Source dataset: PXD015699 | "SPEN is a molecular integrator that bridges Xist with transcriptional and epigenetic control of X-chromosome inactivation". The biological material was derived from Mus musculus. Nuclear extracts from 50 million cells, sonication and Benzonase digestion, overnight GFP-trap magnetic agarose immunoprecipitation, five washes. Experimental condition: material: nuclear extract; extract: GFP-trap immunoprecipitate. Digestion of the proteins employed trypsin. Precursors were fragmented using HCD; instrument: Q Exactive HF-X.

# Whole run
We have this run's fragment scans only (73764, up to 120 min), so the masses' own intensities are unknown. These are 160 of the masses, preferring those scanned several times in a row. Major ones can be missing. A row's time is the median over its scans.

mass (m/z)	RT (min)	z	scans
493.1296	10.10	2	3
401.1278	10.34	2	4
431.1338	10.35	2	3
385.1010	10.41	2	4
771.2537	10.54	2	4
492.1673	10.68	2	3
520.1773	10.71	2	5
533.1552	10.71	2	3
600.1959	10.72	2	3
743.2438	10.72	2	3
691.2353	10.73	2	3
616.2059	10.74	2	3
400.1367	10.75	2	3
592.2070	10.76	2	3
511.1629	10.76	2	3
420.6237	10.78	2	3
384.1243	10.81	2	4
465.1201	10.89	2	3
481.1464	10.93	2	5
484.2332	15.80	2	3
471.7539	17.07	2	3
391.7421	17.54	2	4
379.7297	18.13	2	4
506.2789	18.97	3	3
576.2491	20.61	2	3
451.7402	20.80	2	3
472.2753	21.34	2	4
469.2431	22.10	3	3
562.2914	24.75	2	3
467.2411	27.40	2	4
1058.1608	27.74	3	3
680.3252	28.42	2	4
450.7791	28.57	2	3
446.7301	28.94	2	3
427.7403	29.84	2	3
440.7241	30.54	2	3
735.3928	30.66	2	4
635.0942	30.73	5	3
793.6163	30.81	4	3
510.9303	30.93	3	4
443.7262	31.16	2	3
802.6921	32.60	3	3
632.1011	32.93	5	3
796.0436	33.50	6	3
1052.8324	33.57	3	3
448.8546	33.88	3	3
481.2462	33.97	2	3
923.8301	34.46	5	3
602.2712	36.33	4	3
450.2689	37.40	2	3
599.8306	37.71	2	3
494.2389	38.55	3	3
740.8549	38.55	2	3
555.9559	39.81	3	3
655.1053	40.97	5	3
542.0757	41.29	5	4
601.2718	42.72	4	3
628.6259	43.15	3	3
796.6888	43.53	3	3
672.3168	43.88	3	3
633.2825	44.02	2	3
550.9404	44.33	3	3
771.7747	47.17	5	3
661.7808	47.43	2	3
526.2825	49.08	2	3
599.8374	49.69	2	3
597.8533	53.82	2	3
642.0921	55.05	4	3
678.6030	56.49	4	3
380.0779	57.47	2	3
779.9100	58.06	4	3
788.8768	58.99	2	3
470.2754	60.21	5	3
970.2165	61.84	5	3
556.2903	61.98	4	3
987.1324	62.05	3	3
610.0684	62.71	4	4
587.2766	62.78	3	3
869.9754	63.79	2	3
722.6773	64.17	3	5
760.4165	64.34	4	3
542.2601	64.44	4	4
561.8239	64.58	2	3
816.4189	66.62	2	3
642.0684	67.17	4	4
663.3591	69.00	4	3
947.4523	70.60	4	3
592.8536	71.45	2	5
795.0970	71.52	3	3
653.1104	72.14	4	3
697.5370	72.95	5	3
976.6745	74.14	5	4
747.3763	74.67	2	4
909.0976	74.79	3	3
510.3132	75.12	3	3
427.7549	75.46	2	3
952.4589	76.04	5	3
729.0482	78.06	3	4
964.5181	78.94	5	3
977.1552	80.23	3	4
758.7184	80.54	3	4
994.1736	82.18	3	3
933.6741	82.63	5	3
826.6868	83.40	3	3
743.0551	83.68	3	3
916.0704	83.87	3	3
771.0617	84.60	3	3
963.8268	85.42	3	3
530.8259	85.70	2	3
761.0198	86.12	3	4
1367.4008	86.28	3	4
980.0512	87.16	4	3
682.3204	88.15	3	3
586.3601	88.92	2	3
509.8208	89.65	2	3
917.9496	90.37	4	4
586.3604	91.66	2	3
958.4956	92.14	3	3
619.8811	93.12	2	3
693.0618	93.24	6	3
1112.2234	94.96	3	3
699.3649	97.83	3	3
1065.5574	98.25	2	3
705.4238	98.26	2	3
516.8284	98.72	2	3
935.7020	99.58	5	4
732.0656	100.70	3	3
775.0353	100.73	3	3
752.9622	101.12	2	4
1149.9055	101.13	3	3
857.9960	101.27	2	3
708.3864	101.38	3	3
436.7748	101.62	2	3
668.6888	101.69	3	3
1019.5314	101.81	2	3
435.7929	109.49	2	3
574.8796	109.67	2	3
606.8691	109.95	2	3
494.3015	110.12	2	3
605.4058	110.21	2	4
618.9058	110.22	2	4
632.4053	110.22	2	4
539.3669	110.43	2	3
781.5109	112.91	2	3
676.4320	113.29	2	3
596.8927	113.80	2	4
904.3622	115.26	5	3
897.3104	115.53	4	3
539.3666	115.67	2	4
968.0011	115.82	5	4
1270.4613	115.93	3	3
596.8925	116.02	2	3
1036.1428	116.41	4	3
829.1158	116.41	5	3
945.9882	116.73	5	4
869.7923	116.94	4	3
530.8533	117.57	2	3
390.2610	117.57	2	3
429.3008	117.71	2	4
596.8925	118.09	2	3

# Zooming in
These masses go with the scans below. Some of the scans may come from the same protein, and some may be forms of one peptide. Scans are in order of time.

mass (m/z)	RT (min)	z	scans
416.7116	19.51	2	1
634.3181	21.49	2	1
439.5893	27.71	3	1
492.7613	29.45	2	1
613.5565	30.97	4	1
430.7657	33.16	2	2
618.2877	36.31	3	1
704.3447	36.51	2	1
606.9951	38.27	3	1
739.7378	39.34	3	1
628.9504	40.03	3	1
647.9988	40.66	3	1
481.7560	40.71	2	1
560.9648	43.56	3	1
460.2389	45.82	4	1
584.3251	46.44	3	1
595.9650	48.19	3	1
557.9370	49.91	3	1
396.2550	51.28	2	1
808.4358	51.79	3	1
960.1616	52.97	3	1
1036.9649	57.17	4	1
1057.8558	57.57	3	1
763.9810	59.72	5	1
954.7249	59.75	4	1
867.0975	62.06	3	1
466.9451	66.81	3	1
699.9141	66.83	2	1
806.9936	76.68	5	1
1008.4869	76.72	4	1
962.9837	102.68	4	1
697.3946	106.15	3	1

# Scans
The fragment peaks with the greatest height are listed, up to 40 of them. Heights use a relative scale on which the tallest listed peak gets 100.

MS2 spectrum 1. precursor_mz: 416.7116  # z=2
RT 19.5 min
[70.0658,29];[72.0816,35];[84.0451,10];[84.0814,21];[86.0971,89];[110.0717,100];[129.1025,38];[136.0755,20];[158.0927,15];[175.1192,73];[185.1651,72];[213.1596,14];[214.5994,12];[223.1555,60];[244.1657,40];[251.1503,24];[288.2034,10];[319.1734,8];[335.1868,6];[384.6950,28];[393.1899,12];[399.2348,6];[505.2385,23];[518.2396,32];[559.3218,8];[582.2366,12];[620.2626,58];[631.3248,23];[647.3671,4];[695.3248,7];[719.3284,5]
Interpreted peaks: {"y1 +R": 175.1192, "y3 +SG": 319.1734, "y5 +GE": 505.2385, "y6 +D": 620.2626, "y7 +V": 719.3284, "b2 +LV": 213.1596, "y1-NH3": 158.0927, "a2": 185.1651, "imm V": 72.0816, "imm E-H2O": 84.0451, "imm L/I": 86.0971}
Best hit: LVDGESGR (95%)

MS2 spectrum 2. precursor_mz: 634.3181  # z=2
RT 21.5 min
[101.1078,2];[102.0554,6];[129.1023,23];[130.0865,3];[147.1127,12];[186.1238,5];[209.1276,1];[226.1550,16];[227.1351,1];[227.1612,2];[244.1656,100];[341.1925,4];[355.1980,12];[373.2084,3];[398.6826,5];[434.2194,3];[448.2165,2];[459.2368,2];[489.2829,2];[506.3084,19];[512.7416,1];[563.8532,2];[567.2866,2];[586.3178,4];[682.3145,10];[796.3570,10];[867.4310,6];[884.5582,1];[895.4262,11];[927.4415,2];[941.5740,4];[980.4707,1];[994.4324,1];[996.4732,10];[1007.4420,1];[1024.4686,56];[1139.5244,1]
Interpreted peaks: {"y1 +K": 147.1127, "y2 +P": 244.1656, "y3 +E": 373.2084, "y5 +NV": 586.3178, "y8 +PED": 927.4415, "b3 +SPR": 341.1925, "b5 +PE": 567.2866, "b6 +D": 682.3145, "b7 +N": 796.3570, "b7^2": 398.6826, "b8 +V": 895.4262, "b8^2": 448.2165, "b9 +E": 1024.4686, "b9^2": 512.7416, "y1-H2O": 129.1023, "y1-NH3": 130.0865, "y2-H2O": 226.1550, "y3-H2O": 355.1980, "b9-NH3": 1007.4420, "a8": 867.4310, "a9": 996.4732, "imm K": 101.1078, "imm E": 102.0554}
Best hit: SPRPEDNVEPK (99%)

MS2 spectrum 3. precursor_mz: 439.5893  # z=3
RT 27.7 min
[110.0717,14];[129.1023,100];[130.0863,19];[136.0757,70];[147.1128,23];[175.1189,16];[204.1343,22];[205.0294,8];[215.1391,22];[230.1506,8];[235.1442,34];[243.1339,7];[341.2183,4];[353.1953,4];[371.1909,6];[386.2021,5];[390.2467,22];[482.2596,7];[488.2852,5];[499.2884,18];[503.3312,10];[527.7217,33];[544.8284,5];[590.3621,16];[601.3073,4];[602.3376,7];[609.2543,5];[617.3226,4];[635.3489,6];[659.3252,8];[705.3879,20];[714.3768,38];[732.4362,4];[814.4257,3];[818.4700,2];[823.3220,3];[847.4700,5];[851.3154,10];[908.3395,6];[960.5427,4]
Interpreted peaks: {"y1 +K": 147.1128, "y3 +SR": 390.2467, "y4 +I": 503.3312, "y5 +S": 590.3621, "y6 +D": 705.3879, "y6^2": 353.1953, "y7 +I": 818.4700, "b3 +KQE": 386.2021, "b4 +L": 499.2884, "b7 +IDS": 814.4257, "y1-H2O": 129.1023, "y1-NH3": 130.0863, "b4-NH3": 482.2596, "int. QEL": 371.1909}
Best hit: KQELIDSISRK (99%)

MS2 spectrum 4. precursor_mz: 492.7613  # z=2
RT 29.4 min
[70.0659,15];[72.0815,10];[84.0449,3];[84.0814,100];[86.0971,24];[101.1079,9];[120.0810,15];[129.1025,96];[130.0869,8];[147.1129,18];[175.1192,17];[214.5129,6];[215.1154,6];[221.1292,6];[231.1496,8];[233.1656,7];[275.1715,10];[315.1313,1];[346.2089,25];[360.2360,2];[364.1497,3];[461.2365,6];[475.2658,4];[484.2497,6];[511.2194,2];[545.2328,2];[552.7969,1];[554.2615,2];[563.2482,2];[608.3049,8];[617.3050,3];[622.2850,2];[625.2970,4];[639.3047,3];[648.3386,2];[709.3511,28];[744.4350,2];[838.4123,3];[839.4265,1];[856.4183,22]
Interpreted peaks: {"y1 +K": 147.1129, "y3 +GA": 275.1715, "y4 +A": 346.2089, "y5 +D": 461.2365, "y6 +F": 608.3049, "y7 +T": 709.3511, "y8 +F": 856.4183, "b8": 838.4123, "y1-H2O": 129.1025, "y1-NH3": 130.0869, "b5-NH3": 622.2850, "a1": 101.1079, "prec-NH3^2": 484.2497, "int. DAGA": 315.1313, "int. TFD": 364.1497, "int. FTFD": 511.2194, "imm K-NH3": 84.0814, "imm F": 120.0810}
Best hit: KFTFDAGAK (99%)

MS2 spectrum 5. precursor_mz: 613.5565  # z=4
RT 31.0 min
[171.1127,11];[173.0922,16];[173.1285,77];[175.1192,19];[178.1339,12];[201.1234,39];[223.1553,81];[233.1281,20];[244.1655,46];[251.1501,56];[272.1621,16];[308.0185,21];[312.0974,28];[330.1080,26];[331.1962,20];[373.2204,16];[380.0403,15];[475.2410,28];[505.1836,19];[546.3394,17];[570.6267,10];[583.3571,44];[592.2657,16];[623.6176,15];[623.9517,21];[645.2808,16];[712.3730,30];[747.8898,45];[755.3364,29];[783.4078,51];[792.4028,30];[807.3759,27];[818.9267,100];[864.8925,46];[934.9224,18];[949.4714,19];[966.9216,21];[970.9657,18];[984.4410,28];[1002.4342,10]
Interpreted peaks: {"y2 +PK": 244.1655, "y15^2": 792.4028, "b2 +HI": 251.1501, "b6": 755.3364, "a2": 223.1553, "int. ISA": 272.1621}
Best hit: HIPYEDISAVHQHSYASGSKPK (60%)

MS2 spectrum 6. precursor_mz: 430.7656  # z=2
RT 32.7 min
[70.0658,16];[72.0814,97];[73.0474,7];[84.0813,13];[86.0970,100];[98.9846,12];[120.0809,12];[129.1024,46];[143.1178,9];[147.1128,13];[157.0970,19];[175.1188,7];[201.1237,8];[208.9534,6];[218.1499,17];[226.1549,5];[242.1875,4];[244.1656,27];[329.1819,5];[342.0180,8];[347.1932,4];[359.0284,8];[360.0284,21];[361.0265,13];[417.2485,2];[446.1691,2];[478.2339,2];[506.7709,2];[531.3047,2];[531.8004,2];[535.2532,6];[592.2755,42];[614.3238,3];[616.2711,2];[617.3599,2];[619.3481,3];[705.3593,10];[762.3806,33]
Interpreted peaks: {"y1 +K": 147.1128, "y2 +P": 244.1656, "y5 +FID": 619.3481, "b2 +LK": 242.1875, "b5 +FID": 617.3599, "y1-H2O": 129.1024, "y2-H2O": 226.1549, "imm P": 70.0658, "imm K-NH3": 84.0813, "imm L/I": 86.0970, "imm F": 120.0809}
Best hit: LKFIDPK (55%)
Apparently also in the isolation window: VGLGGMEAK (2+), giving b2 157.0970, y2 218.1499, y3 347.1932, y4 478.2339, y5 535.2532, y6 592.2755, y7 705.3593, y8 762.3806

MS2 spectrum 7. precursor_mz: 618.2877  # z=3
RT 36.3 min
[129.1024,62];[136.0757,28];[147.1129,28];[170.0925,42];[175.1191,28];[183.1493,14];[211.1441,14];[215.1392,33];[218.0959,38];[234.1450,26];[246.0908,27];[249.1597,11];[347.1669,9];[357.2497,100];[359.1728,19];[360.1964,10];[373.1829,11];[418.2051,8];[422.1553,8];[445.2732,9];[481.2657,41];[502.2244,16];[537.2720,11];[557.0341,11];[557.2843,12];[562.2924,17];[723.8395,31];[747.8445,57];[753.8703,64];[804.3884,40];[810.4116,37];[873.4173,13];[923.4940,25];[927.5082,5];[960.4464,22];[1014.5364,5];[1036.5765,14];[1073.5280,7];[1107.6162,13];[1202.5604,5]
Interpreted peaks: {"y1 +K": 147.1129, "y5": 562.2924, "y8 +SSH": 873.4173, "y9 +S": 960.4464, "y10 +L": 1073.5280, "y10^2": 537.2720, "y11 +E": 1202.5604, "y13^2 +YE": 747.8445, "y14^2 +L": 804.3884, "b2 +NM": 246.0908, "b3 +L": 359.1728, "y1-H2O": 129.1024, "a2": 218.0959, "int. YEE": 422.1553, "imm Y": 136.0757}
Best hit: NMLYEELSSSHSDRGK (99%)

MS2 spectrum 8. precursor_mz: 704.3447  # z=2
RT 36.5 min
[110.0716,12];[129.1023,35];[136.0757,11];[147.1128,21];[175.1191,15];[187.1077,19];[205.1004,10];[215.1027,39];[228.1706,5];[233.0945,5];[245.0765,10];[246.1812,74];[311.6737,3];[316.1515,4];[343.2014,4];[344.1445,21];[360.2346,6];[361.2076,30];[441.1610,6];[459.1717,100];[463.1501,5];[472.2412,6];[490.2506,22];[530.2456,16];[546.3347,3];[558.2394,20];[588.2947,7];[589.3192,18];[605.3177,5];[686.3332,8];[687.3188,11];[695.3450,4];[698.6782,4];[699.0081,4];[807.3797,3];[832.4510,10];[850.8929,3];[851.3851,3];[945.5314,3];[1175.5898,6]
Interpreted peaks: {"y1 +R": 175.1191, "y7": 832.4510, "y8 +L": 945.5314, "y10 +DD": 1175.5898, "y10^2": 588.2947, "b2 +TM": 233.0945, "b4 +DD": 463.1501, "y6-NH3": 687.3188, "a2": 205.1004, "prec-H2O^2": 695.3450}
Best hit: TMDDLKSEELAR (90%)

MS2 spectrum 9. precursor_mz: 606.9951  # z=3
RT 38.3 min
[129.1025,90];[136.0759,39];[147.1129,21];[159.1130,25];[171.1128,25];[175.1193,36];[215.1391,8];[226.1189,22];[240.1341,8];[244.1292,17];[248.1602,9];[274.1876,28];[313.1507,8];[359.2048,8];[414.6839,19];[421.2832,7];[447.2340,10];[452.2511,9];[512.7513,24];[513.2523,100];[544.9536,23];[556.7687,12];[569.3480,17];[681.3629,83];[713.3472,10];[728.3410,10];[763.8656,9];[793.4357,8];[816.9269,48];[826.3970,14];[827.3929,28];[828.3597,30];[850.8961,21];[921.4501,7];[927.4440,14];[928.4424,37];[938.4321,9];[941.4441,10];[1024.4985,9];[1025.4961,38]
Interpreted peaks: {"y1 +R": 175.1193, "y4 +NSA": 447.2340, "y7 +HED": 828.3597, "y7^2": 414.6839, "y8 +I": 941.4441, "y12^2": 681.3629, "b2 +LT": 215.1391, "int. PPLL": 421.2832}
Best hit: LTDKPPLLIHEDNSAR (90%)

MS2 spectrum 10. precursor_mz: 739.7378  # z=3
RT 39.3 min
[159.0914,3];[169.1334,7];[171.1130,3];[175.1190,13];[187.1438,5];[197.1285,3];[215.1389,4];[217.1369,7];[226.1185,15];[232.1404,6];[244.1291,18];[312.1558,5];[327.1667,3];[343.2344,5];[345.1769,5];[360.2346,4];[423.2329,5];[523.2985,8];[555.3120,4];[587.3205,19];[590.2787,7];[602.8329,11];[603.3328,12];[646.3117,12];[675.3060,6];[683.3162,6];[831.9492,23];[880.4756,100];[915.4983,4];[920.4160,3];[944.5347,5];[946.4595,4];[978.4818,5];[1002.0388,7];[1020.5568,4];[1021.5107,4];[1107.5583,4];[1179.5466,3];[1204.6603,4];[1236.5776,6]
Against scan 9, the neutral mass is about 398.23 Da heavier. The peaks in common include that scan's b2 and y1. Moved by the same mass, divided by the ion's charge: scan 9's y12^2 to 880.4756 (y15^2 here).
Interpreted peaks: {"y1 +R": 175.1190, "y7^2": 423.2329, "y14^2": 831.9492, "y15^2 +P": 880.4756, "y17^2 +DK": 1002.0388, "b2 +LT": 215.1389, "b5 +DKP": 555.3120, "b2-H2O": 197.1285, "b3-H2O": 312.1558, "a2": 187.1438, "int. DK": 244.1291, "int. TDK-H2O": 327.1667, "int. TDK": 345.1769}
Best hit: LTDKPPLLIHEDNSARIER (90%)

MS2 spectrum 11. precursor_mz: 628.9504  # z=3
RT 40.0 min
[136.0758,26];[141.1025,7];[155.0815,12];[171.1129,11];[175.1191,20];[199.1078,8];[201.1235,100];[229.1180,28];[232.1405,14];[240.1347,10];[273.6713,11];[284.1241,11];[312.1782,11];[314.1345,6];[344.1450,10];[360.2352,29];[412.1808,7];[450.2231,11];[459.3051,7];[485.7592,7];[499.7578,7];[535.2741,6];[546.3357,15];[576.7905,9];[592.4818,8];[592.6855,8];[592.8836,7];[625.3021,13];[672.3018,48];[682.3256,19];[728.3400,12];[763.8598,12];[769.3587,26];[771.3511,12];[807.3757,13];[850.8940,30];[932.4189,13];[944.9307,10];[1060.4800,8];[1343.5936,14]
Interpreted peaks: {"y1 +R": 175.1191, "y2 +H": 312.1782, "y5 +PSE": 625.3021, "y6 +G": 682.3256, "y7 +S": 769.3587, "y8 +Y": 932.4189, "y9 +Q": 1060.4800, "y12 +PAD": 1343.5936, "y12^2": 672.3018, "y14^2 +PT": 771.3511, "b2 +DL": 229.1180, "b3 +D": 344.1450, "a2": 201.1235, "int. GP": 155.0815, "int. PT-CO": 171.1129, "int. PT": 199.1078, "int. PAD": 284.1241, "int. DPT": 314.1345, "int. PADQ": 412.1808, "imm Y": 136.0758}
Best hit: DLDPTPADQYSGPSEHR (99%)

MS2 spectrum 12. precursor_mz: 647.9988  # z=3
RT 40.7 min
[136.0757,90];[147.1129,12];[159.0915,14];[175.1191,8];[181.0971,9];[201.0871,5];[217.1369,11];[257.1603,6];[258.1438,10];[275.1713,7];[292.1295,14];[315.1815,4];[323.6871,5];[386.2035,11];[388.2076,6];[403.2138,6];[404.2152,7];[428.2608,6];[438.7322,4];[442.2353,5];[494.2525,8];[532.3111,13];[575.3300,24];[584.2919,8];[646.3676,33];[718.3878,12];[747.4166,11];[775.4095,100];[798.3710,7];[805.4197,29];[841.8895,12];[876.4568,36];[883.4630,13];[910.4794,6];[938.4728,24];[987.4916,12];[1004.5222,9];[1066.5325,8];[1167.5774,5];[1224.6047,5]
Interpreted peaks: {"y1 +K": 147.1129, "y2 +Q": 275.1713, "y3 +E": 404.2152, "y4 +K": 532.3111, "y5 +W": 718.3878, "y6 +S": 805.4197, "y6^2": 403.2138, "y7 +A": 876.4568, "y7^2": 438.7322, "y8 +Q": 1004.5222, "y9 +Y": 1167.5774, "y9^2": 584.2919, "b4": 428.2608, "b5 +F": 575.3300, "b6 +A": 646.3676, "b6^2": 323.6871, "b7 +E": 775.4095, "b7^2": 388.2076, "b8 +Y": 938.4728, "b9 +Q": 1066.5325, "b11 +AS": 1224.6047, "y2-H2O": 257.1603, "y2-NH3": 258.1438, "y3-H2O": 386.2035, "y8-NH3": 987.4916, "y8-NH3^2": 494.2525, "a7": 747.4166, "a8": 910.4794, "int. AE": 201.0871, "int. YQ": 292.1295, "int. WK": 315.1815, "imm Y": 136.0757, "imm W": 159.0915}
Best hit: RLGTFAEYQASWKEQK (99%)

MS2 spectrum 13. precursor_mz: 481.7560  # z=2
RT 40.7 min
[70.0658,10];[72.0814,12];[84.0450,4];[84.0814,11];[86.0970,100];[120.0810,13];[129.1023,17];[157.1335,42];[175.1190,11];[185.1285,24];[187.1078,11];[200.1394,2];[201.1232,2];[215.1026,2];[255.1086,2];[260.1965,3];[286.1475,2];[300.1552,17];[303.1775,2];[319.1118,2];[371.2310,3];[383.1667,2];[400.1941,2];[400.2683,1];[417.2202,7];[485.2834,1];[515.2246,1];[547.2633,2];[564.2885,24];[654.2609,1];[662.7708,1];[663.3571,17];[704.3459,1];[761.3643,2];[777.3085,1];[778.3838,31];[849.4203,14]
Interpreted peaks: {"y1 +R": 175.1190, "y2 +Q": 303.1775, "y3 +N": 417.2202, "y4 +F": 564.2885, "y5 +V": 663.3571, "y6 +D": 778.3838, "y7 +A": 849.4203, "b2 +LA": 185.1285, "b3 +D": 300.1552, "y2-NH3": 286.1475, "y3-NH3": 400.1941, "y4-NH3": 547.2633, "y6-NH3": 761.3643, "a2": 157.1335, "int. DV-CO": 187.1078, "int. DV": 215.1026, "imm V": 72.0814, "imm Q-NH3": 84.0450, "imm L/I": 86.0970, "imm F": 120.0810}
Best hit: LADVFNQR (99%)

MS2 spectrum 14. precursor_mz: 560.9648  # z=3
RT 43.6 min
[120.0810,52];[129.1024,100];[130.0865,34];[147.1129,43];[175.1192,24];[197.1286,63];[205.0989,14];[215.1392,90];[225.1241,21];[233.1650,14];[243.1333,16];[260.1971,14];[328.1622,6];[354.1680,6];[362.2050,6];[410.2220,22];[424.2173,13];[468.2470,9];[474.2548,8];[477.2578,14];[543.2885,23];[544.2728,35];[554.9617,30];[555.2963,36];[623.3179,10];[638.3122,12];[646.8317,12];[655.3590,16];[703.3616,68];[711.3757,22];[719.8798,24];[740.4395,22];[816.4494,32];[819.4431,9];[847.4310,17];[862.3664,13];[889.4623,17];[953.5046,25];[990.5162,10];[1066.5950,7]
Interpreted peaks: {"y1 +K": 147.1129, "y2 +L": 260.1971, "y6": 703.3616, "y7 +L": 816.4494, "y8 +H": 953.5046, "y8^2": 477.2578, "y9 +I": 1066.5950, "y11^2 +DK": 655.3590, "y12^2 +E": 719.8798, "b2 +EL": 243.1333, "y1-H2O": 129.1024, "y1-NH3": 130.0865, "y8-H2O^2": 468.2470, "b2-H2O": 225.1241, "b3-H2O": 354.1680, "b7-H2O": 847.4310, "b7-H2O^2": 424.2173, "b11-H2O^2": 638.3122, "a2": 215.1392, "prec-H2O^3": 554.9617, "prec-H2O^3 M+1": 555.2963}
Best hit: ELEDKIHLGEEQLK (99%)

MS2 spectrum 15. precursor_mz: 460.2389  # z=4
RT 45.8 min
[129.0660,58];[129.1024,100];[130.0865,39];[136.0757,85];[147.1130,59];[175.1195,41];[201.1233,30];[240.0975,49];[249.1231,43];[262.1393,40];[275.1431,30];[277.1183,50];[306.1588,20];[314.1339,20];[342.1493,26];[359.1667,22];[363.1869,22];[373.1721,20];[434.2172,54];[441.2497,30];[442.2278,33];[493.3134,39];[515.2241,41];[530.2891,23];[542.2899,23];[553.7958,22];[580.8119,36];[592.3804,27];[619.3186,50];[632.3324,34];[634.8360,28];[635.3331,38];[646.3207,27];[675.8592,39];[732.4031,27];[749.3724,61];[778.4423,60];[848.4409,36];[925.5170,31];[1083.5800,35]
Interpreted peaks: {"y1 +R": 175.1195, "y2 +M": 306.1588, "y3 +Q": 434.2172, "y8^2": 530.2891, "y9^2 +T": 580.8119, "b3 +SDR": 359.1667, "b11^2": 646.3207}
Best hit: SDRFATTLRNEIQMR (90%)
Apparently also in the isolation window: QQFEVNGHFFK (3+), giving y1 147.1130, y3 441.2497, y5 635.3331, y6 749.3724, y7 848.4409

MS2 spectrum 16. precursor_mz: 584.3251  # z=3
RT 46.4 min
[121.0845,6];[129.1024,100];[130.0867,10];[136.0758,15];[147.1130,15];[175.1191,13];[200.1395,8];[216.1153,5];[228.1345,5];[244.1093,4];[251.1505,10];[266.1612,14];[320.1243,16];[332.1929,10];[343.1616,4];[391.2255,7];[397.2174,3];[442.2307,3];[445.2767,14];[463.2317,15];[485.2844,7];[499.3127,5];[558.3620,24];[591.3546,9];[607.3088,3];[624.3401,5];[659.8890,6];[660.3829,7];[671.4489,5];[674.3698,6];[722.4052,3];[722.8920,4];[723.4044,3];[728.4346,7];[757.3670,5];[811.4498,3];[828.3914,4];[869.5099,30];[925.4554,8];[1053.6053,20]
Interpreted peaks: {"y1 +K": 147.1130, "y4 +GGA": 332.1929, "y5 +L": 445.2767, "y6 +L": 558.3620, "y7 +I": 671.4489, "y11": 1053.6053, "y12^2 +K": 591.3546, "y13^2 +H": 659.8890, "b3 +DGF": 320.1243, "y1-H2O": 129.1024, "y1-NH3": 130.0867, "y2-H2O": 200.1395, "int. LGG": 228.1345, "int. KPGN": 397.2174}
Best hit: DGFIHKPGNNILLGGAK (99%)

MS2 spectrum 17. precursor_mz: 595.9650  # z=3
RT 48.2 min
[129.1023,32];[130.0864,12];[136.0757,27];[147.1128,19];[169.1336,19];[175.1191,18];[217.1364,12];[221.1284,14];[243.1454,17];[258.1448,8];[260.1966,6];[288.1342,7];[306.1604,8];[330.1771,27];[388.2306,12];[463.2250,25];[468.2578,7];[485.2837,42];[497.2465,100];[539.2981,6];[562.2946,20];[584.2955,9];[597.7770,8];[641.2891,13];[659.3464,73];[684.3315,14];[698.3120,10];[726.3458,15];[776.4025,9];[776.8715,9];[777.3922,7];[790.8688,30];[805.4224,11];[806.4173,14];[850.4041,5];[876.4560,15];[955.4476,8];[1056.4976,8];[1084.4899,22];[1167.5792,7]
Compared with scan 12, this peptide measures about 156.10 Da lighter. Shared peaks include that scan's y1, y6, y7, y9 and y9^2.
Interpreted peaks: {"y1 +K": 147.1128, "y6": 805.4224, "y7 +A": 876.4560, "y9 +YQ": 1167.5792, "y9^2": 584.2955, "y11^2 +AE": 684.3315, "y1-H2O": 129.1023, "y1-NH3": 130.0864, "y2-NH3": 258.1448, "imm Y": 136.0757}
Best hit: LGTFAEYQASWKEQK (90%)

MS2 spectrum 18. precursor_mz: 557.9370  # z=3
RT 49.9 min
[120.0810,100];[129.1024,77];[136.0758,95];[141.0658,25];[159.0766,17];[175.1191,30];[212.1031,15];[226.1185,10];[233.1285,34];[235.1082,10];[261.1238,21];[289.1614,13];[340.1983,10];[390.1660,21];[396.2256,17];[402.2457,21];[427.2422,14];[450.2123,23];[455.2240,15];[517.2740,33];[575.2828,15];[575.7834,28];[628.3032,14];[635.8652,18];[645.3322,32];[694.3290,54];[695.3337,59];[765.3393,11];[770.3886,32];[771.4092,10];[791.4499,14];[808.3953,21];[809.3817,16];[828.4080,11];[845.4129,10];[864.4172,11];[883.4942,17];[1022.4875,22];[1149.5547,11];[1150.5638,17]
Interpreted peaks: {"y1 +R": 175.1191, "y2 +N": 289.1614, "y3 +L": 402.2457, "y4 +D": 517.2740, "y5 +Q": 645.3322, "y6 +Y": 808.3953, "y8 +DV": 1022.4875, "b7": 765.3393, "b8 +V": 864.4172, "y5-NH3": 628.3032, "a2": 159.0766, "int. FS": 235.1082, "imm F": 120.0810, "imm Y": 136.0758}
Best hit: ADFSTKDVYQDLNR (75%)

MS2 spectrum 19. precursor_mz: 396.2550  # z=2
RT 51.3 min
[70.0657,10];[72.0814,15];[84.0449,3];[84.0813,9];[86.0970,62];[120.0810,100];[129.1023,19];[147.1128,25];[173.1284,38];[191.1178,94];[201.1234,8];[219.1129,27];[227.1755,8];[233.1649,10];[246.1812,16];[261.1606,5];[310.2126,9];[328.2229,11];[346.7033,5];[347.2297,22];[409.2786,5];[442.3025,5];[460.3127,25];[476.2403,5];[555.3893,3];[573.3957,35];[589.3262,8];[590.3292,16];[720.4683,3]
Interpreted peaks: {"y1 +K": 147.1128, "y2 +V": 246.1812, "y3 +T": 347.2297, "y4 +L": 460.3127, "y5 +I": 573.3957, "y6 +F": 720.4683, "b2 +AF": 219.1129, "y1-H2O": 129.1023, "y4-H2O": 442.3025, "y5-H2O": 555.3893, "a2": 191.1178, "int. TV-CO": 173.1284, "int. TV": 201.1234, "int. IL": 227.1755, "int. FI-CO": 233.1649, "int. FI": 261.1606, "int. ILT-H2O": 310.2126, "int. ILT": 328.2229, "imm V": 72.0814, "imm K-NH3": 84.0813, "imm L/I": 86.0970, "imm F": 120.0810}
Best hit: AFILTVK (95%)

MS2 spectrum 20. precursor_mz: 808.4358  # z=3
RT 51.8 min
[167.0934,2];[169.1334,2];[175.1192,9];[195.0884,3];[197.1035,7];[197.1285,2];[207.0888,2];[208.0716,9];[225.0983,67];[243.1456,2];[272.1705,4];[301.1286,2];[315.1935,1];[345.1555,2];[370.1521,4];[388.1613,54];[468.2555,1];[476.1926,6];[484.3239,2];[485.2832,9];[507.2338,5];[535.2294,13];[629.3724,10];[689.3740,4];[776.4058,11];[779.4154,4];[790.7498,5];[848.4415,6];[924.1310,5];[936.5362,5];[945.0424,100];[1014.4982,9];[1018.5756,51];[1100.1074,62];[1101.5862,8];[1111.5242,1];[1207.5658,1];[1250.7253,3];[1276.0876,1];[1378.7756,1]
Interpreted peaks: {"y1 +R": 175.1192, "y2 +P": 272.1705, "y4 +VI": 484.3239, "y12": 1250.7253, "y13 +Q": 1378.7756, "y18^2": 945.0424, "y19^2 +F": 1018.5756, "y20^2 +Y": 1100.1074, "b2 +SH": 225.0983, "b3 +Y": 388.1613, "b4 +F": 535.2294, "b6^2 +PG": 345.1555, "y18-NH3^2": 936.5362, "b2-H2O": 207.0888, "b3-H2O": 370.1521, "a2": 197.1035, "a4": 507.2338, "int. PV-CO": 169.1334, "int. PV": 197.1285, "int. HY": 301.1286, "int. SLRQ": 485.2832}
Best hit: SHYFPGSLRQPVQGSAQVVIPR (90%)

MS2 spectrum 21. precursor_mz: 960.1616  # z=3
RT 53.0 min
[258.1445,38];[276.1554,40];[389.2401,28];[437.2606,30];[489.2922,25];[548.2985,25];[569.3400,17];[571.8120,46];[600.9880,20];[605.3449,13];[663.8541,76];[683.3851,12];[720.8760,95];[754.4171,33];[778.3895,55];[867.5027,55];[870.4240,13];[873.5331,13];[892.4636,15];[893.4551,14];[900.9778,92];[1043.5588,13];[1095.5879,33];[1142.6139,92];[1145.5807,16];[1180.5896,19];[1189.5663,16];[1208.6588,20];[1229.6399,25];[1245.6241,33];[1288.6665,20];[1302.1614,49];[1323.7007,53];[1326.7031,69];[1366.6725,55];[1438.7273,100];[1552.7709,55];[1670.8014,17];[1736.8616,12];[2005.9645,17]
Interpreted peaks: {"y2 +EK": 276.1554, "y3 +L": 389.2401, "y7^2": 437.2606, "y10 +PGD": 1142.6139, "y10^2": 571.8120, "y11 +S": 1229.6399, "y12 +P": 1326.7031, "y12^2": 663.8541, "y13^2 +N": 720.8760, "y14^2 +D": 778.3895, "y15 +D": 1670.8014, "b5": 569.3400, "b6 +N": 683.3851, "b7 +A": 754.4171, "b8 +L": 867.5027, "b10 +NN": 1095.5879, "b10^2": 548.2985, "b12 +LD": 1323.7007, "b13 +D": 1438.7273, "b14 +N": 1552.7709, "b16 +PS": 1736.8616, "b19 +PGD": 2005.9645, "b23^2": 1245.6241, "b24^2 +L": 1302.1614, "b25^2 +E": 1366.6725, "y2-H2O": 258.1445}
Best hit: LARVENALNNLDDNPSPGDRQSLLEK (99%)

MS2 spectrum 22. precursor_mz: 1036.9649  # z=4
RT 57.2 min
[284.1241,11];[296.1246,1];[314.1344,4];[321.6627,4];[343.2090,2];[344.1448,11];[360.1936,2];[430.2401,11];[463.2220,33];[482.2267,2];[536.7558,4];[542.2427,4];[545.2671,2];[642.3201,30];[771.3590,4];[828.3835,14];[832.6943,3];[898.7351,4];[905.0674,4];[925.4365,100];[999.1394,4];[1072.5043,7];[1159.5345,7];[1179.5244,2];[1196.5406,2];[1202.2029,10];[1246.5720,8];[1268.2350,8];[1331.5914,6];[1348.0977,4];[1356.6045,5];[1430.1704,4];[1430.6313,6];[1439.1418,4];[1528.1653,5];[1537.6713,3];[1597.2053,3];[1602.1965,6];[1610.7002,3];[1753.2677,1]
Interpreted peaks: {"y3 +APR": 343.2090, "y4 +S": 430.2401, "y5 +D": 545.2671, "y6 +P": 642.3201, "y6^2": 321.6627, "y7 +E": 771.3590, "y8 +G": 828.3835, "y9 +P": 925.4365, "y9^2": 463.2220, "y10 +F": 1072.5043, "y10^2": 536.7558, "y11 +S": 1159.5345, "y12 +S": 1246.5720, "b3 +DLD": 344.1448, "b5 +PT": 542.2427, "b30^2": 1610.7002, "b29-H2O^2": 1528.1653, "b30-NH3^2": 1602.1965, "int. PAD": 284.1241, "int. DPT-H2O": 296.1246, "int. DPT": 314.1344, "int. PTPAD": 482.2267}
Best hit: DLDPTPADQYSGPSEHRTFDHSASSSLSSFPGEPDSAPR (90%)

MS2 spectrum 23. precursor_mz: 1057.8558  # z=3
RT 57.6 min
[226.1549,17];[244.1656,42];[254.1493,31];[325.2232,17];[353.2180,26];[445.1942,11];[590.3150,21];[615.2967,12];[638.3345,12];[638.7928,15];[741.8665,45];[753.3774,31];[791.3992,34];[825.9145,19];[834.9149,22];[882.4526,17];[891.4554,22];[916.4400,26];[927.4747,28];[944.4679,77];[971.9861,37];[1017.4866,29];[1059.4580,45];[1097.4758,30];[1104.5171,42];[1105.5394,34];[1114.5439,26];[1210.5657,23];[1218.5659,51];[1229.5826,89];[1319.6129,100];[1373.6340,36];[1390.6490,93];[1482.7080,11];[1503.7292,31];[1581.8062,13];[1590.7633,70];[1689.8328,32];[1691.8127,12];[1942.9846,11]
Interpreted peaks: {"y2 +PK": 244.1656, "y6": 590.3150, "y7 +Y": 753.3774, "y8 +Y": 916.4400, "y9 +T": 1017.4866, "y10 +S": 1104.5171, "y11 +N": 1218.5659, "y12 +T": 1319.6129, "y13 +A": 1390.6490, "y14 +L": 1503.7292, "y15 +S": 1590.7633, "y16 +V": 1689.8328, "y19 +PGV": 1942.9846, "y19^2": 971.9861, "y22^2 +PGM": 1114.5439, "b4": 445.1942, "b8": 944.4679, "b11 +PGM": 1229.5826, "b11^2": 615.2967, "b14^2 +PGV": 741.8665, "b15 +V": 1581.8062, "b15^2": 791.3992, "b16^2 +S": 834.9149, "b17^2 +L": 891.4554, "y2-H2O": 226.1549, "y13-NH3": 1373.6340, "y22-H2O^2": 1105.5394, "b16-H2O^2": 825.9145, "b17-H2O^2": 882.4526, "int. PGV": 254.1493, "int. PGVV": 353.2180}
Best hit: VTEDKKQDPGMPGVVSLATNSTYYSTSAPK (99%)

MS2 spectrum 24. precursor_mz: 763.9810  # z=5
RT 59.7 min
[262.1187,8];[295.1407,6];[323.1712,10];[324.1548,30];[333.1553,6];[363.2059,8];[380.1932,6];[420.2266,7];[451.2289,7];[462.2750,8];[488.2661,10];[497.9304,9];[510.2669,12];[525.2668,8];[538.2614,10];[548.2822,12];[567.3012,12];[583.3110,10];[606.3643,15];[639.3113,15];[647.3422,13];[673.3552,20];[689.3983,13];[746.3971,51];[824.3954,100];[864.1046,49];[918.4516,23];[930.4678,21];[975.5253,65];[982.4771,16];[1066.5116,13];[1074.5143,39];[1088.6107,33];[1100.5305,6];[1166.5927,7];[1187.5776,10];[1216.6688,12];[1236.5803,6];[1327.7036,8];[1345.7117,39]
Interpreted peaks: {"y10^2": 583.3110, "y11^2 +Q": 647.3422, "y13^2 +PT": 746.3971, "y13^3": 497.9304, "y16^2 +DDN": 918.4516, "y17^2 +Q": 982.4771, "y19^2 +PS": 1074.5143, "y21^2 +PE": 1187.5776, "y22^3 +P": 824.3954, "b5": 606.3643, "b10": 975.5253, "b10^2": 488.2661, "b11 +L": 1088.6107, "b12 +Q": 1216.6688, "b13 +E": 1345.7117, "b13^2": 673.3552, "y9-NH3^2": 525.2668, "b6-H2O": 689.3983, "b13-H2O": 1327.7036, "int. EPP": 324.1548, "int. PGGGLQ": 510.2669}
Best hit: ELLHITPGGGLQEPPEPSQDDNPTQVRWPGSAHQK (90%)

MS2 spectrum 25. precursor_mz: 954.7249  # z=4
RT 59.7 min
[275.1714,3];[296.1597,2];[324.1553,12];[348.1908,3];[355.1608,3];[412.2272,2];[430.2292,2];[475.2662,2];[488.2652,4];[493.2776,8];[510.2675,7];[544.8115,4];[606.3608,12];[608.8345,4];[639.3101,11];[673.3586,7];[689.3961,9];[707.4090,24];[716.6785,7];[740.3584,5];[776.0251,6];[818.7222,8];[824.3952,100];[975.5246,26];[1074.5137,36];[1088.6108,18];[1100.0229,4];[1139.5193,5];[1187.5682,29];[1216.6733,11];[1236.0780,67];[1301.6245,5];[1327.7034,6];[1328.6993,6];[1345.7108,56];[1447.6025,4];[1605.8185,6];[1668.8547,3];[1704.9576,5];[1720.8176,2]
The same neutral mass as scan 24, at another charge and at about the same time. Recurring here: scan 24's b10^2, b11, b12, b13, b13^2, y19^2, y21^2 and y22^3.
Interpreted peaks: {"y2 +QK": 275.1714, "y3 +H": 412.2272, "y14": 1605.8185, "y19^2": 1074.5137, "y19^3": 716.6785, "y21^2 +PE": 1187.5682, "y22^2 +P": 1236.0780, "y22^3": 824.3952, "b4": 493.2776, "b5 +I": 606.3608, "b6 +T": 707.4090, "b10": 975.5246, "b10^2": 488.2652, "b11 +L": 1088.6108, "b11^2": 544.8115, "b12 +Q": 1216.6733, "b12^2": 608.8345, "b13 +E": 1345.7108, "b13^2": 673.3586, "b16 +PPE": 1668.8547, "b4-H2O": 475.2662, "b6-H2O": 689.3961, "b13-H2O": 1327.7034, "int. EPP": 324.1553, "int. QEP": 355.1608, "int. PGGGLQ": 510.2675, "b13-H2O M+1": 1328.6993}
Best hit: ELLHITPGGGLQEPPEPSQDDNPTQVRWPGSAHQK (90%)

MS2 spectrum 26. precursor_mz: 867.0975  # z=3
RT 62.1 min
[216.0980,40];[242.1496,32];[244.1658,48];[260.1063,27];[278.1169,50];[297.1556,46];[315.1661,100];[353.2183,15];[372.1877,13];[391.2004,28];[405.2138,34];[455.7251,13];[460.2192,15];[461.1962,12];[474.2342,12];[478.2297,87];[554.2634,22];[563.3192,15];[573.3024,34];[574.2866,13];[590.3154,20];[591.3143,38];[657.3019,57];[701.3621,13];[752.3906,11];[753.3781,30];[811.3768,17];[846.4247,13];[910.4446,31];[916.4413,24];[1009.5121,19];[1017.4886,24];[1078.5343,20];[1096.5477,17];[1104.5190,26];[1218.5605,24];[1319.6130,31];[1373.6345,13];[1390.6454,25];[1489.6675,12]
Compared with scan 23, the neutral mass is about 572.27 Da lighter. The peaks in common include that scan's y6, y7, y8, y9, y10, y11, y12 and y13. Shifted by that mass, divided by the ion's charge: scan 23's b8 to 372.1877 (b3 here), b11 to 657.3019 (b6 here), b14^2 to 455.7251 (b9^2 here), b15 to 1009.5121 (b10 here).
Interpreted peaks: {"y2 +PK": 244.1658, "y6": 590.3154, "y7 +Y": 753.3781, "y8 +Y": 916.4413, "y9 +T": 1017.4886, "y10 +S": 1104.5190, "y11 +N": 1218.5605, "y12 +T": 1319.6130, "y13 +A": 1390.6454, "b3 +KQD": 372.1877, "b6 +PGM": 657.3019, "b8 +PG": 811.3768, "b9 +V": 910.4446, "b9^2": 455.7251, "b10 +V": 1009.5121, "b11 +S": 1096.5477, "b11-H2O": 1078.5343, "int. TN": 216.0980, "int. PGVV": 353.2183}
Best hit: KQDPGMPGVVSLATNSTYYSTSAPK (99%)

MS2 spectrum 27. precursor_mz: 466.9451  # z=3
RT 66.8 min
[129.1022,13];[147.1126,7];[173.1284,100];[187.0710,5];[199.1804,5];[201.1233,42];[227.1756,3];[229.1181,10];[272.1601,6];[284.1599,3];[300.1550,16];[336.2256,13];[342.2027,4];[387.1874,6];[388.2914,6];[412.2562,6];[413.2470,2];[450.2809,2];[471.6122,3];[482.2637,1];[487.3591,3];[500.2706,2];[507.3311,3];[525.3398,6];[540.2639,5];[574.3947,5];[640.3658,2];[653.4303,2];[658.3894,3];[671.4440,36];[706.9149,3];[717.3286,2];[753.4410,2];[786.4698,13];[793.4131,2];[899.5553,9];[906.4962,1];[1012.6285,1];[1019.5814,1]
Interpreted peaks: {"y1 +K": 147.1126, "y3 +KI": 388.2914, "y4 +V": 487.3591, "y5 +S": 574.3947, "y6 +P": 671.4440, "y6^2": 336.2256, "y7 +D": 786.4698, "y8 +L": 899.5553, "y8^2": 450.2809, "b2 +SL": 201.1233, "b3 +A": 272.1601, "b4 +D": 387.1874, "b5 +I": 500.2706, "y1-H2O": 129.1022, "y6-H2O": 653.4303, "b5-H2O": 482.2637, "a2": 173.1284, "int. AD": 187.0710, "int. IL-CO": 199.1804, "int. IL": 227.1756, "int. DI": 229.1181, "int. PSV": 284.1599, "int. LAD": 300.1550, "int. DIL": 342.2027, "int. PSVK": 412.2562, "int. PSVKI": 525.3398}
Best hit: SLADILDPSVKIK (99%)

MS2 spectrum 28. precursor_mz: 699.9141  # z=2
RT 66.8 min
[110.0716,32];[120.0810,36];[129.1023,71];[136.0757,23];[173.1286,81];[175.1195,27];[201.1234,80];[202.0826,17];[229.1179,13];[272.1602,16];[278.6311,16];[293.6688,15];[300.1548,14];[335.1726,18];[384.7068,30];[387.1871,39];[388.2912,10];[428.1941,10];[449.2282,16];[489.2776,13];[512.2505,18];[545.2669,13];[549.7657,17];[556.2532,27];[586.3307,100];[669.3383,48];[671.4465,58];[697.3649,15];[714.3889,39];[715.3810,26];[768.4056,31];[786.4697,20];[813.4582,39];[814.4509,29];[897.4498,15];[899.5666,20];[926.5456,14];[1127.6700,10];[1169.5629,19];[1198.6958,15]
Same neutral mass as scan 27, in a different charge state and at about the same time. The peaks in common include that scan's b2, b3, b4, y3, y6, y7 and y8.
Interpreted peaks: {"y3 +KIK": 388.2912, "y6 +PSV": 671.4465, "y7 +D": 786.4697, "y8 +L": 899.5666, "y10 +DI": 1127.6700, "y11 +A": 1198.6958, "b2 +SL": 201.1234, "b3 +A": 272.1602, "b4 +D": 387.1871, "y1-H2O": 129.1023, "a2": 173.1286, "int. LAD": 300.1548}
Best hit: SLADILDPSVKIK (99%)

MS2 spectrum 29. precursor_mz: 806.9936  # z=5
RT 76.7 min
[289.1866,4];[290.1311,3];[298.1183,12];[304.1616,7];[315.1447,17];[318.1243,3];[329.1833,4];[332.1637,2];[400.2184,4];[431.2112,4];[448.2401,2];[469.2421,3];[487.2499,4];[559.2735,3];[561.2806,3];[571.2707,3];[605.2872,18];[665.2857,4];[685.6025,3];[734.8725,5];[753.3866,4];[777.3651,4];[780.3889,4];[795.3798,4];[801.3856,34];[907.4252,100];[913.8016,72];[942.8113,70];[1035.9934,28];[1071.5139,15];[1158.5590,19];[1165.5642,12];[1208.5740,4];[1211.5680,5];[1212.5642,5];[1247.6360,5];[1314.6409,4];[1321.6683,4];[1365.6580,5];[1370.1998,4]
Interpreted peaks: {"y2 +ER": 304.1616, "y5 +TME": 665.2857, "y13^2": 801.3856, "y15^2 +PD": 907.4252, "y15^3": 605.2872, "y18^2 +SGI": 1035.9934, "y19^2 +A": 1071.5139, "y21^3 +ST": 777.3651, "y25^2": 1314.6409, "b3 +LMW": 431.2112, "b4 +Q": 559.2735, "b10": 1165.5642, "int. MW-CO": 290.1311, "int. WQ": 315.1447, "int. MW": 318.1243, "int. AGIS": 329.1833, "int. RGPH": 448.2401}
Best hit: LMWQSSSVVFHTGAGISTASGIPDFRGPHGVWTMEER (90%)

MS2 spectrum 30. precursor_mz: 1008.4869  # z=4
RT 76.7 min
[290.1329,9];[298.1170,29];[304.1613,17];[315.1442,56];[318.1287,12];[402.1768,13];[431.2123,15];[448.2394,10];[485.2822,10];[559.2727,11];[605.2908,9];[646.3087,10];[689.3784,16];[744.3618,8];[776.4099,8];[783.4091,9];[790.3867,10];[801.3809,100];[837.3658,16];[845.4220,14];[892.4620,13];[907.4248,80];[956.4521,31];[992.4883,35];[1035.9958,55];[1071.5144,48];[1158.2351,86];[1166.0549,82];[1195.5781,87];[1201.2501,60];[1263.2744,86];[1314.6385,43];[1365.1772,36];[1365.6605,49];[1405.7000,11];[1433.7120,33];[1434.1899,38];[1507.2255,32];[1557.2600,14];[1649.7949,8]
The same neutral mass as scan 29, in a different charge state and at about the same time. Recurring here: that scan's b4, y2, y13^2, y15^2, y15^3, y18^2, y19^2 and y25^2.
Interpreted peaks: {"y2 +ER": 304.1613, "y13^2": 801.3809, "y15^2 +PD": 907.4248, "y15^3": 605.2908, "y17^2 +GI": 992.4883, "y18^2 +S": 1035.9958, "y19^2 +A": 1071.5144, "y25^2": 1314.6385, "y26^2 +T": 1365.1772, "y27^2 +H": 1433.7120, "y28^2 +F": 1507.2255, "y31^2 +SVV": 1649.7949, "y33^3 +SS": 1158.2351, "b3 +LMW": 431.2123, "b4 +Q": 559.2727, "b5 +S": 646.3087, "int. MW-CO": 290.1329, "int. WQ": 315.1442, "int. MW": 318.1287, "int. WQS": 402.1768, "int. RGPH": 448.2394}
Best hit: LMWQSSSVVFHTGAGISTASGIPDFRGPHGVWTMEER (90%)

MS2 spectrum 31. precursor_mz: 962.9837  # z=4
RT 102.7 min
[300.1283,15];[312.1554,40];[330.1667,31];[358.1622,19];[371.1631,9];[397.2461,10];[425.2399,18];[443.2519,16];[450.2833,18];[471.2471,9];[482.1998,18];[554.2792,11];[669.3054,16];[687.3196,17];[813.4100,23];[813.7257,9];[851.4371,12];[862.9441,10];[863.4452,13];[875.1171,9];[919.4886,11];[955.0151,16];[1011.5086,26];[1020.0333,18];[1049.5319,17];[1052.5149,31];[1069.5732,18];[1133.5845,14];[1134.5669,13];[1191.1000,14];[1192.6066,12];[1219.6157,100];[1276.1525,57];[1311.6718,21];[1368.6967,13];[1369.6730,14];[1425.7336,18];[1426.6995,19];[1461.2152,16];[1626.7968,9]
Interpreted peaks: {"y3 +KFR": 450.2833, "y8": 1052.5149, "y13^2": 813.4100, "y14^2 +V": 862.9441, "y15^2 +I": 919.4886, "y16^2 +A": 955.0151, "y19^2 +EVE": 1133.5845, "y20^2 +D": 1191.1000, "y21^2 +G": 1219.6157, "y22^2 +L": 1276.1525, "y23^2 +A": 1311.6718, "y24^2 +N": 1368.6967, "y25^2 +N": 1425.7336, "y26^2 +A": 1461.2152, "b3 +ESL": 330.1667, "b4 +L": 443.2519, "b6 +ED": 687.3196, "b3-H2O": 312.1554, "b4-H2O": 425.2399, "b5-H2O": 554.2792, "b6-H2O": 669.3054, "int. LED": 358.1622, "int. LLED": 471.2471, "y14^2 M+1": 863.4452}
Best hit: ESLLEDIQANNALGDEVEAIVKDVCKPNEFDKFR (99%)

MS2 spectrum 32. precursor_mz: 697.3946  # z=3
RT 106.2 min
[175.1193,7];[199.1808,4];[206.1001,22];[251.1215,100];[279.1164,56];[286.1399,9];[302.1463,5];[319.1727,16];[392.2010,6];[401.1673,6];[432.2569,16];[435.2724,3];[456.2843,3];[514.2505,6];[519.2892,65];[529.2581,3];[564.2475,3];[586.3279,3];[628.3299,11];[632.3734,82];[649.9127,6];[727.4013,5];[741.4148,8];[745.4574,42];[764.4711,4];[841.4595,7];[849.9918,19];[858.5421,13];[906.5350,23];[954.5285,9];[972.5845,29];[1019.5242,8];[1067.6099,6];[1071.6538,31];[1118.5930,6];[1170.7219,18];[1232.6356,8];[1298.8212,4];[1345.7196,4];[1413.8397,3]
Interpreted peaks: {"y1 +R": 175.1193, "y3 +SG": 319.1727, "y4 +L": 432.2569, "y5 +S": 519.2892, "y6 +L": 632.3734, "y7 +L": 745.4574, "y8 +L": 858.5421, "y9 +N": 972.5845, "y10 +V": 1071.6538, "y11 +V": 1170.7219, "y12 +K": 1298.8212, "y12^2": 649.9127, "y13 +D": 1413.8397, "y16^2 +GDL": 849.9918, "y17^2 +I": 906.5350, "b2 +MF": 279.1164, "b3 +I": 392.2010, "b5 +GD": 564.2475, "b9": 1019.5242, "b10 +V": 1118.5930, "b11 +N": 1232.6356, "b12 +L": 1345.7196, "y3-NH3": 302.1463, "a2": 251.1215, "int. IGD": 286.1399, "int. GDLD": 401.1673, "int. LDKV": 456.2843}
Best hit: MFIGDLDKVVNLLLSLSGR (99%)

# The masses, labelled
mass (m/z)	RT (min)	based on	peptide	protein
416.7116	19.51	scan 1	LVDGESGR	Shroom2
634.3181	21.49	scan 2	SPRPEDNVEPK	Shroom2
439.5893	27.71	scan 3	KQELIDSISRK	Shroom2
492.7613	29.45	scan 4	KFTFDAGAK	Clp1
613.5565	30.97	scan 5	HIPYEDISAVHQHSYASGSKPK (uncertain)	Nfx1, if the peptide is right
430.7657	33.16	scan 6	LKFIDPK (uncertain)	-
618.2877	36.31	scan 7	NMLYEELSSSHSDRGK	Cir1
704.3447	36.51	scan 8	TMDDLKSEELAR	Shroom2
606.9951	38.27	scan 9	LTDKPPLLIHEDNSAR	Shroom2
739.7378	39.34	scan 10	LTDKPPLLIHEDNSARIER	Shroom2
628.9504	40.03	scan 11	DLDPTPADQYSGPSEHR	Shroom2
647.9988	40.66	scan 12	RLGTFAEYQASWKEQK	Shroom2
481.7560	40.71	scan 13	LADVFNQR	Clp1
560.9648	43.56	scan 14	ELEDKIHLGEEQLK	Shroom2
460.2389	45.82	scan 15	SDRFATTLRNEIQMR	Shroom2
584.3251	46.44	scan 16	DGFIHKPGNNILLGGAK	Ints6l
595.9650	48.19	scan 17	LGTFAEYQASWKEQK	Shroom2
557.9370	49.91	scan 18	ADFSTKDVYQDLNR (uncertain)	-
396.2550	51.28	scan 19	AFILTVK	Cabin1
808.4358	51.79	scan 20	SHYFPGSLRQPVQGSAQVVIPR	Shroom2
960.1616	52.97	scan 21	LARVENALNNLDDNPSPGDRQSLLEK	Shroom2
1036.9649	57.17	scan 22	DLDPTPADQYSGPSEHRTFDHSASSSLSSFPGEPDSAPR	Shroom2
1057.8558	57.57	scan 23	VTEDKKQDPGMPGVVSLATNSTYYSTSAPK	Shroom2
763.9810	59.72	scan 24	ELLHITPGGGLQEPPEPSQDDNPTQVRWPGSAHQK	Shroom2
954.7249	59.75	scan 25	ELLHITPGGGLQEPPEPSQDDNPTQVRWPGSAHQK	Shroom2
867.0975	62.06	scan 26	KQDPGMPGVVSLATNSTYYSTSAPK	Shroom2
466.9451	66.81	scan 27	SLADILDPSVKIK	Shroom2
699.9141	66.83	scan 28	SLADILDPSVKIK	Shroom2
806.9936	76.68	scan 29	LMWQSSSVVFHTGAGISTASGIPDFRGPHGVWTMEER	Sirt6
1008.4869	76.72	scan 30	LMWQSSSVVFHTGAGISTASGIPDFRGPHGVWTMEER	Sirt6
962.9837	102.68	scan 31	ESLLEDIQANNALGDEVEAIVKDVCKPNEFDKFR	Shroom2
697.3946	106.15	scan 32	MFIGDLDKVVNLLLSLSGR	Shroom2 (or a close relative)

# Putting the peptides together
- Scans 1, 2, 3, 8, 9, 10, 11, 12, 14, 15, 17, 20, 21, 22, 23, 24, 25, 26, 27, 28, 31 and 32: 20 peptides of Protein Shroom2 (Shroom2, A2ALU4). These scans cover residues 285-295, 452-486, 493-514, 593-600, 645-659, 722-760, 907-922, 1051-1069, 1178-1189, 1197-1209, 1244-1273, 1302-1312, 1321-1399 and 1456-1469 of its 1481 residues. 1 of the peptides could also come from a close relative.
- Scans 4 and 13: 2 peptides of Polyribonucleotide 5'-hydroxyl-kinase Clp1 (Clp1, Q99LI9). These scans cover residues 54-62 and 207-214 of its 425 residues.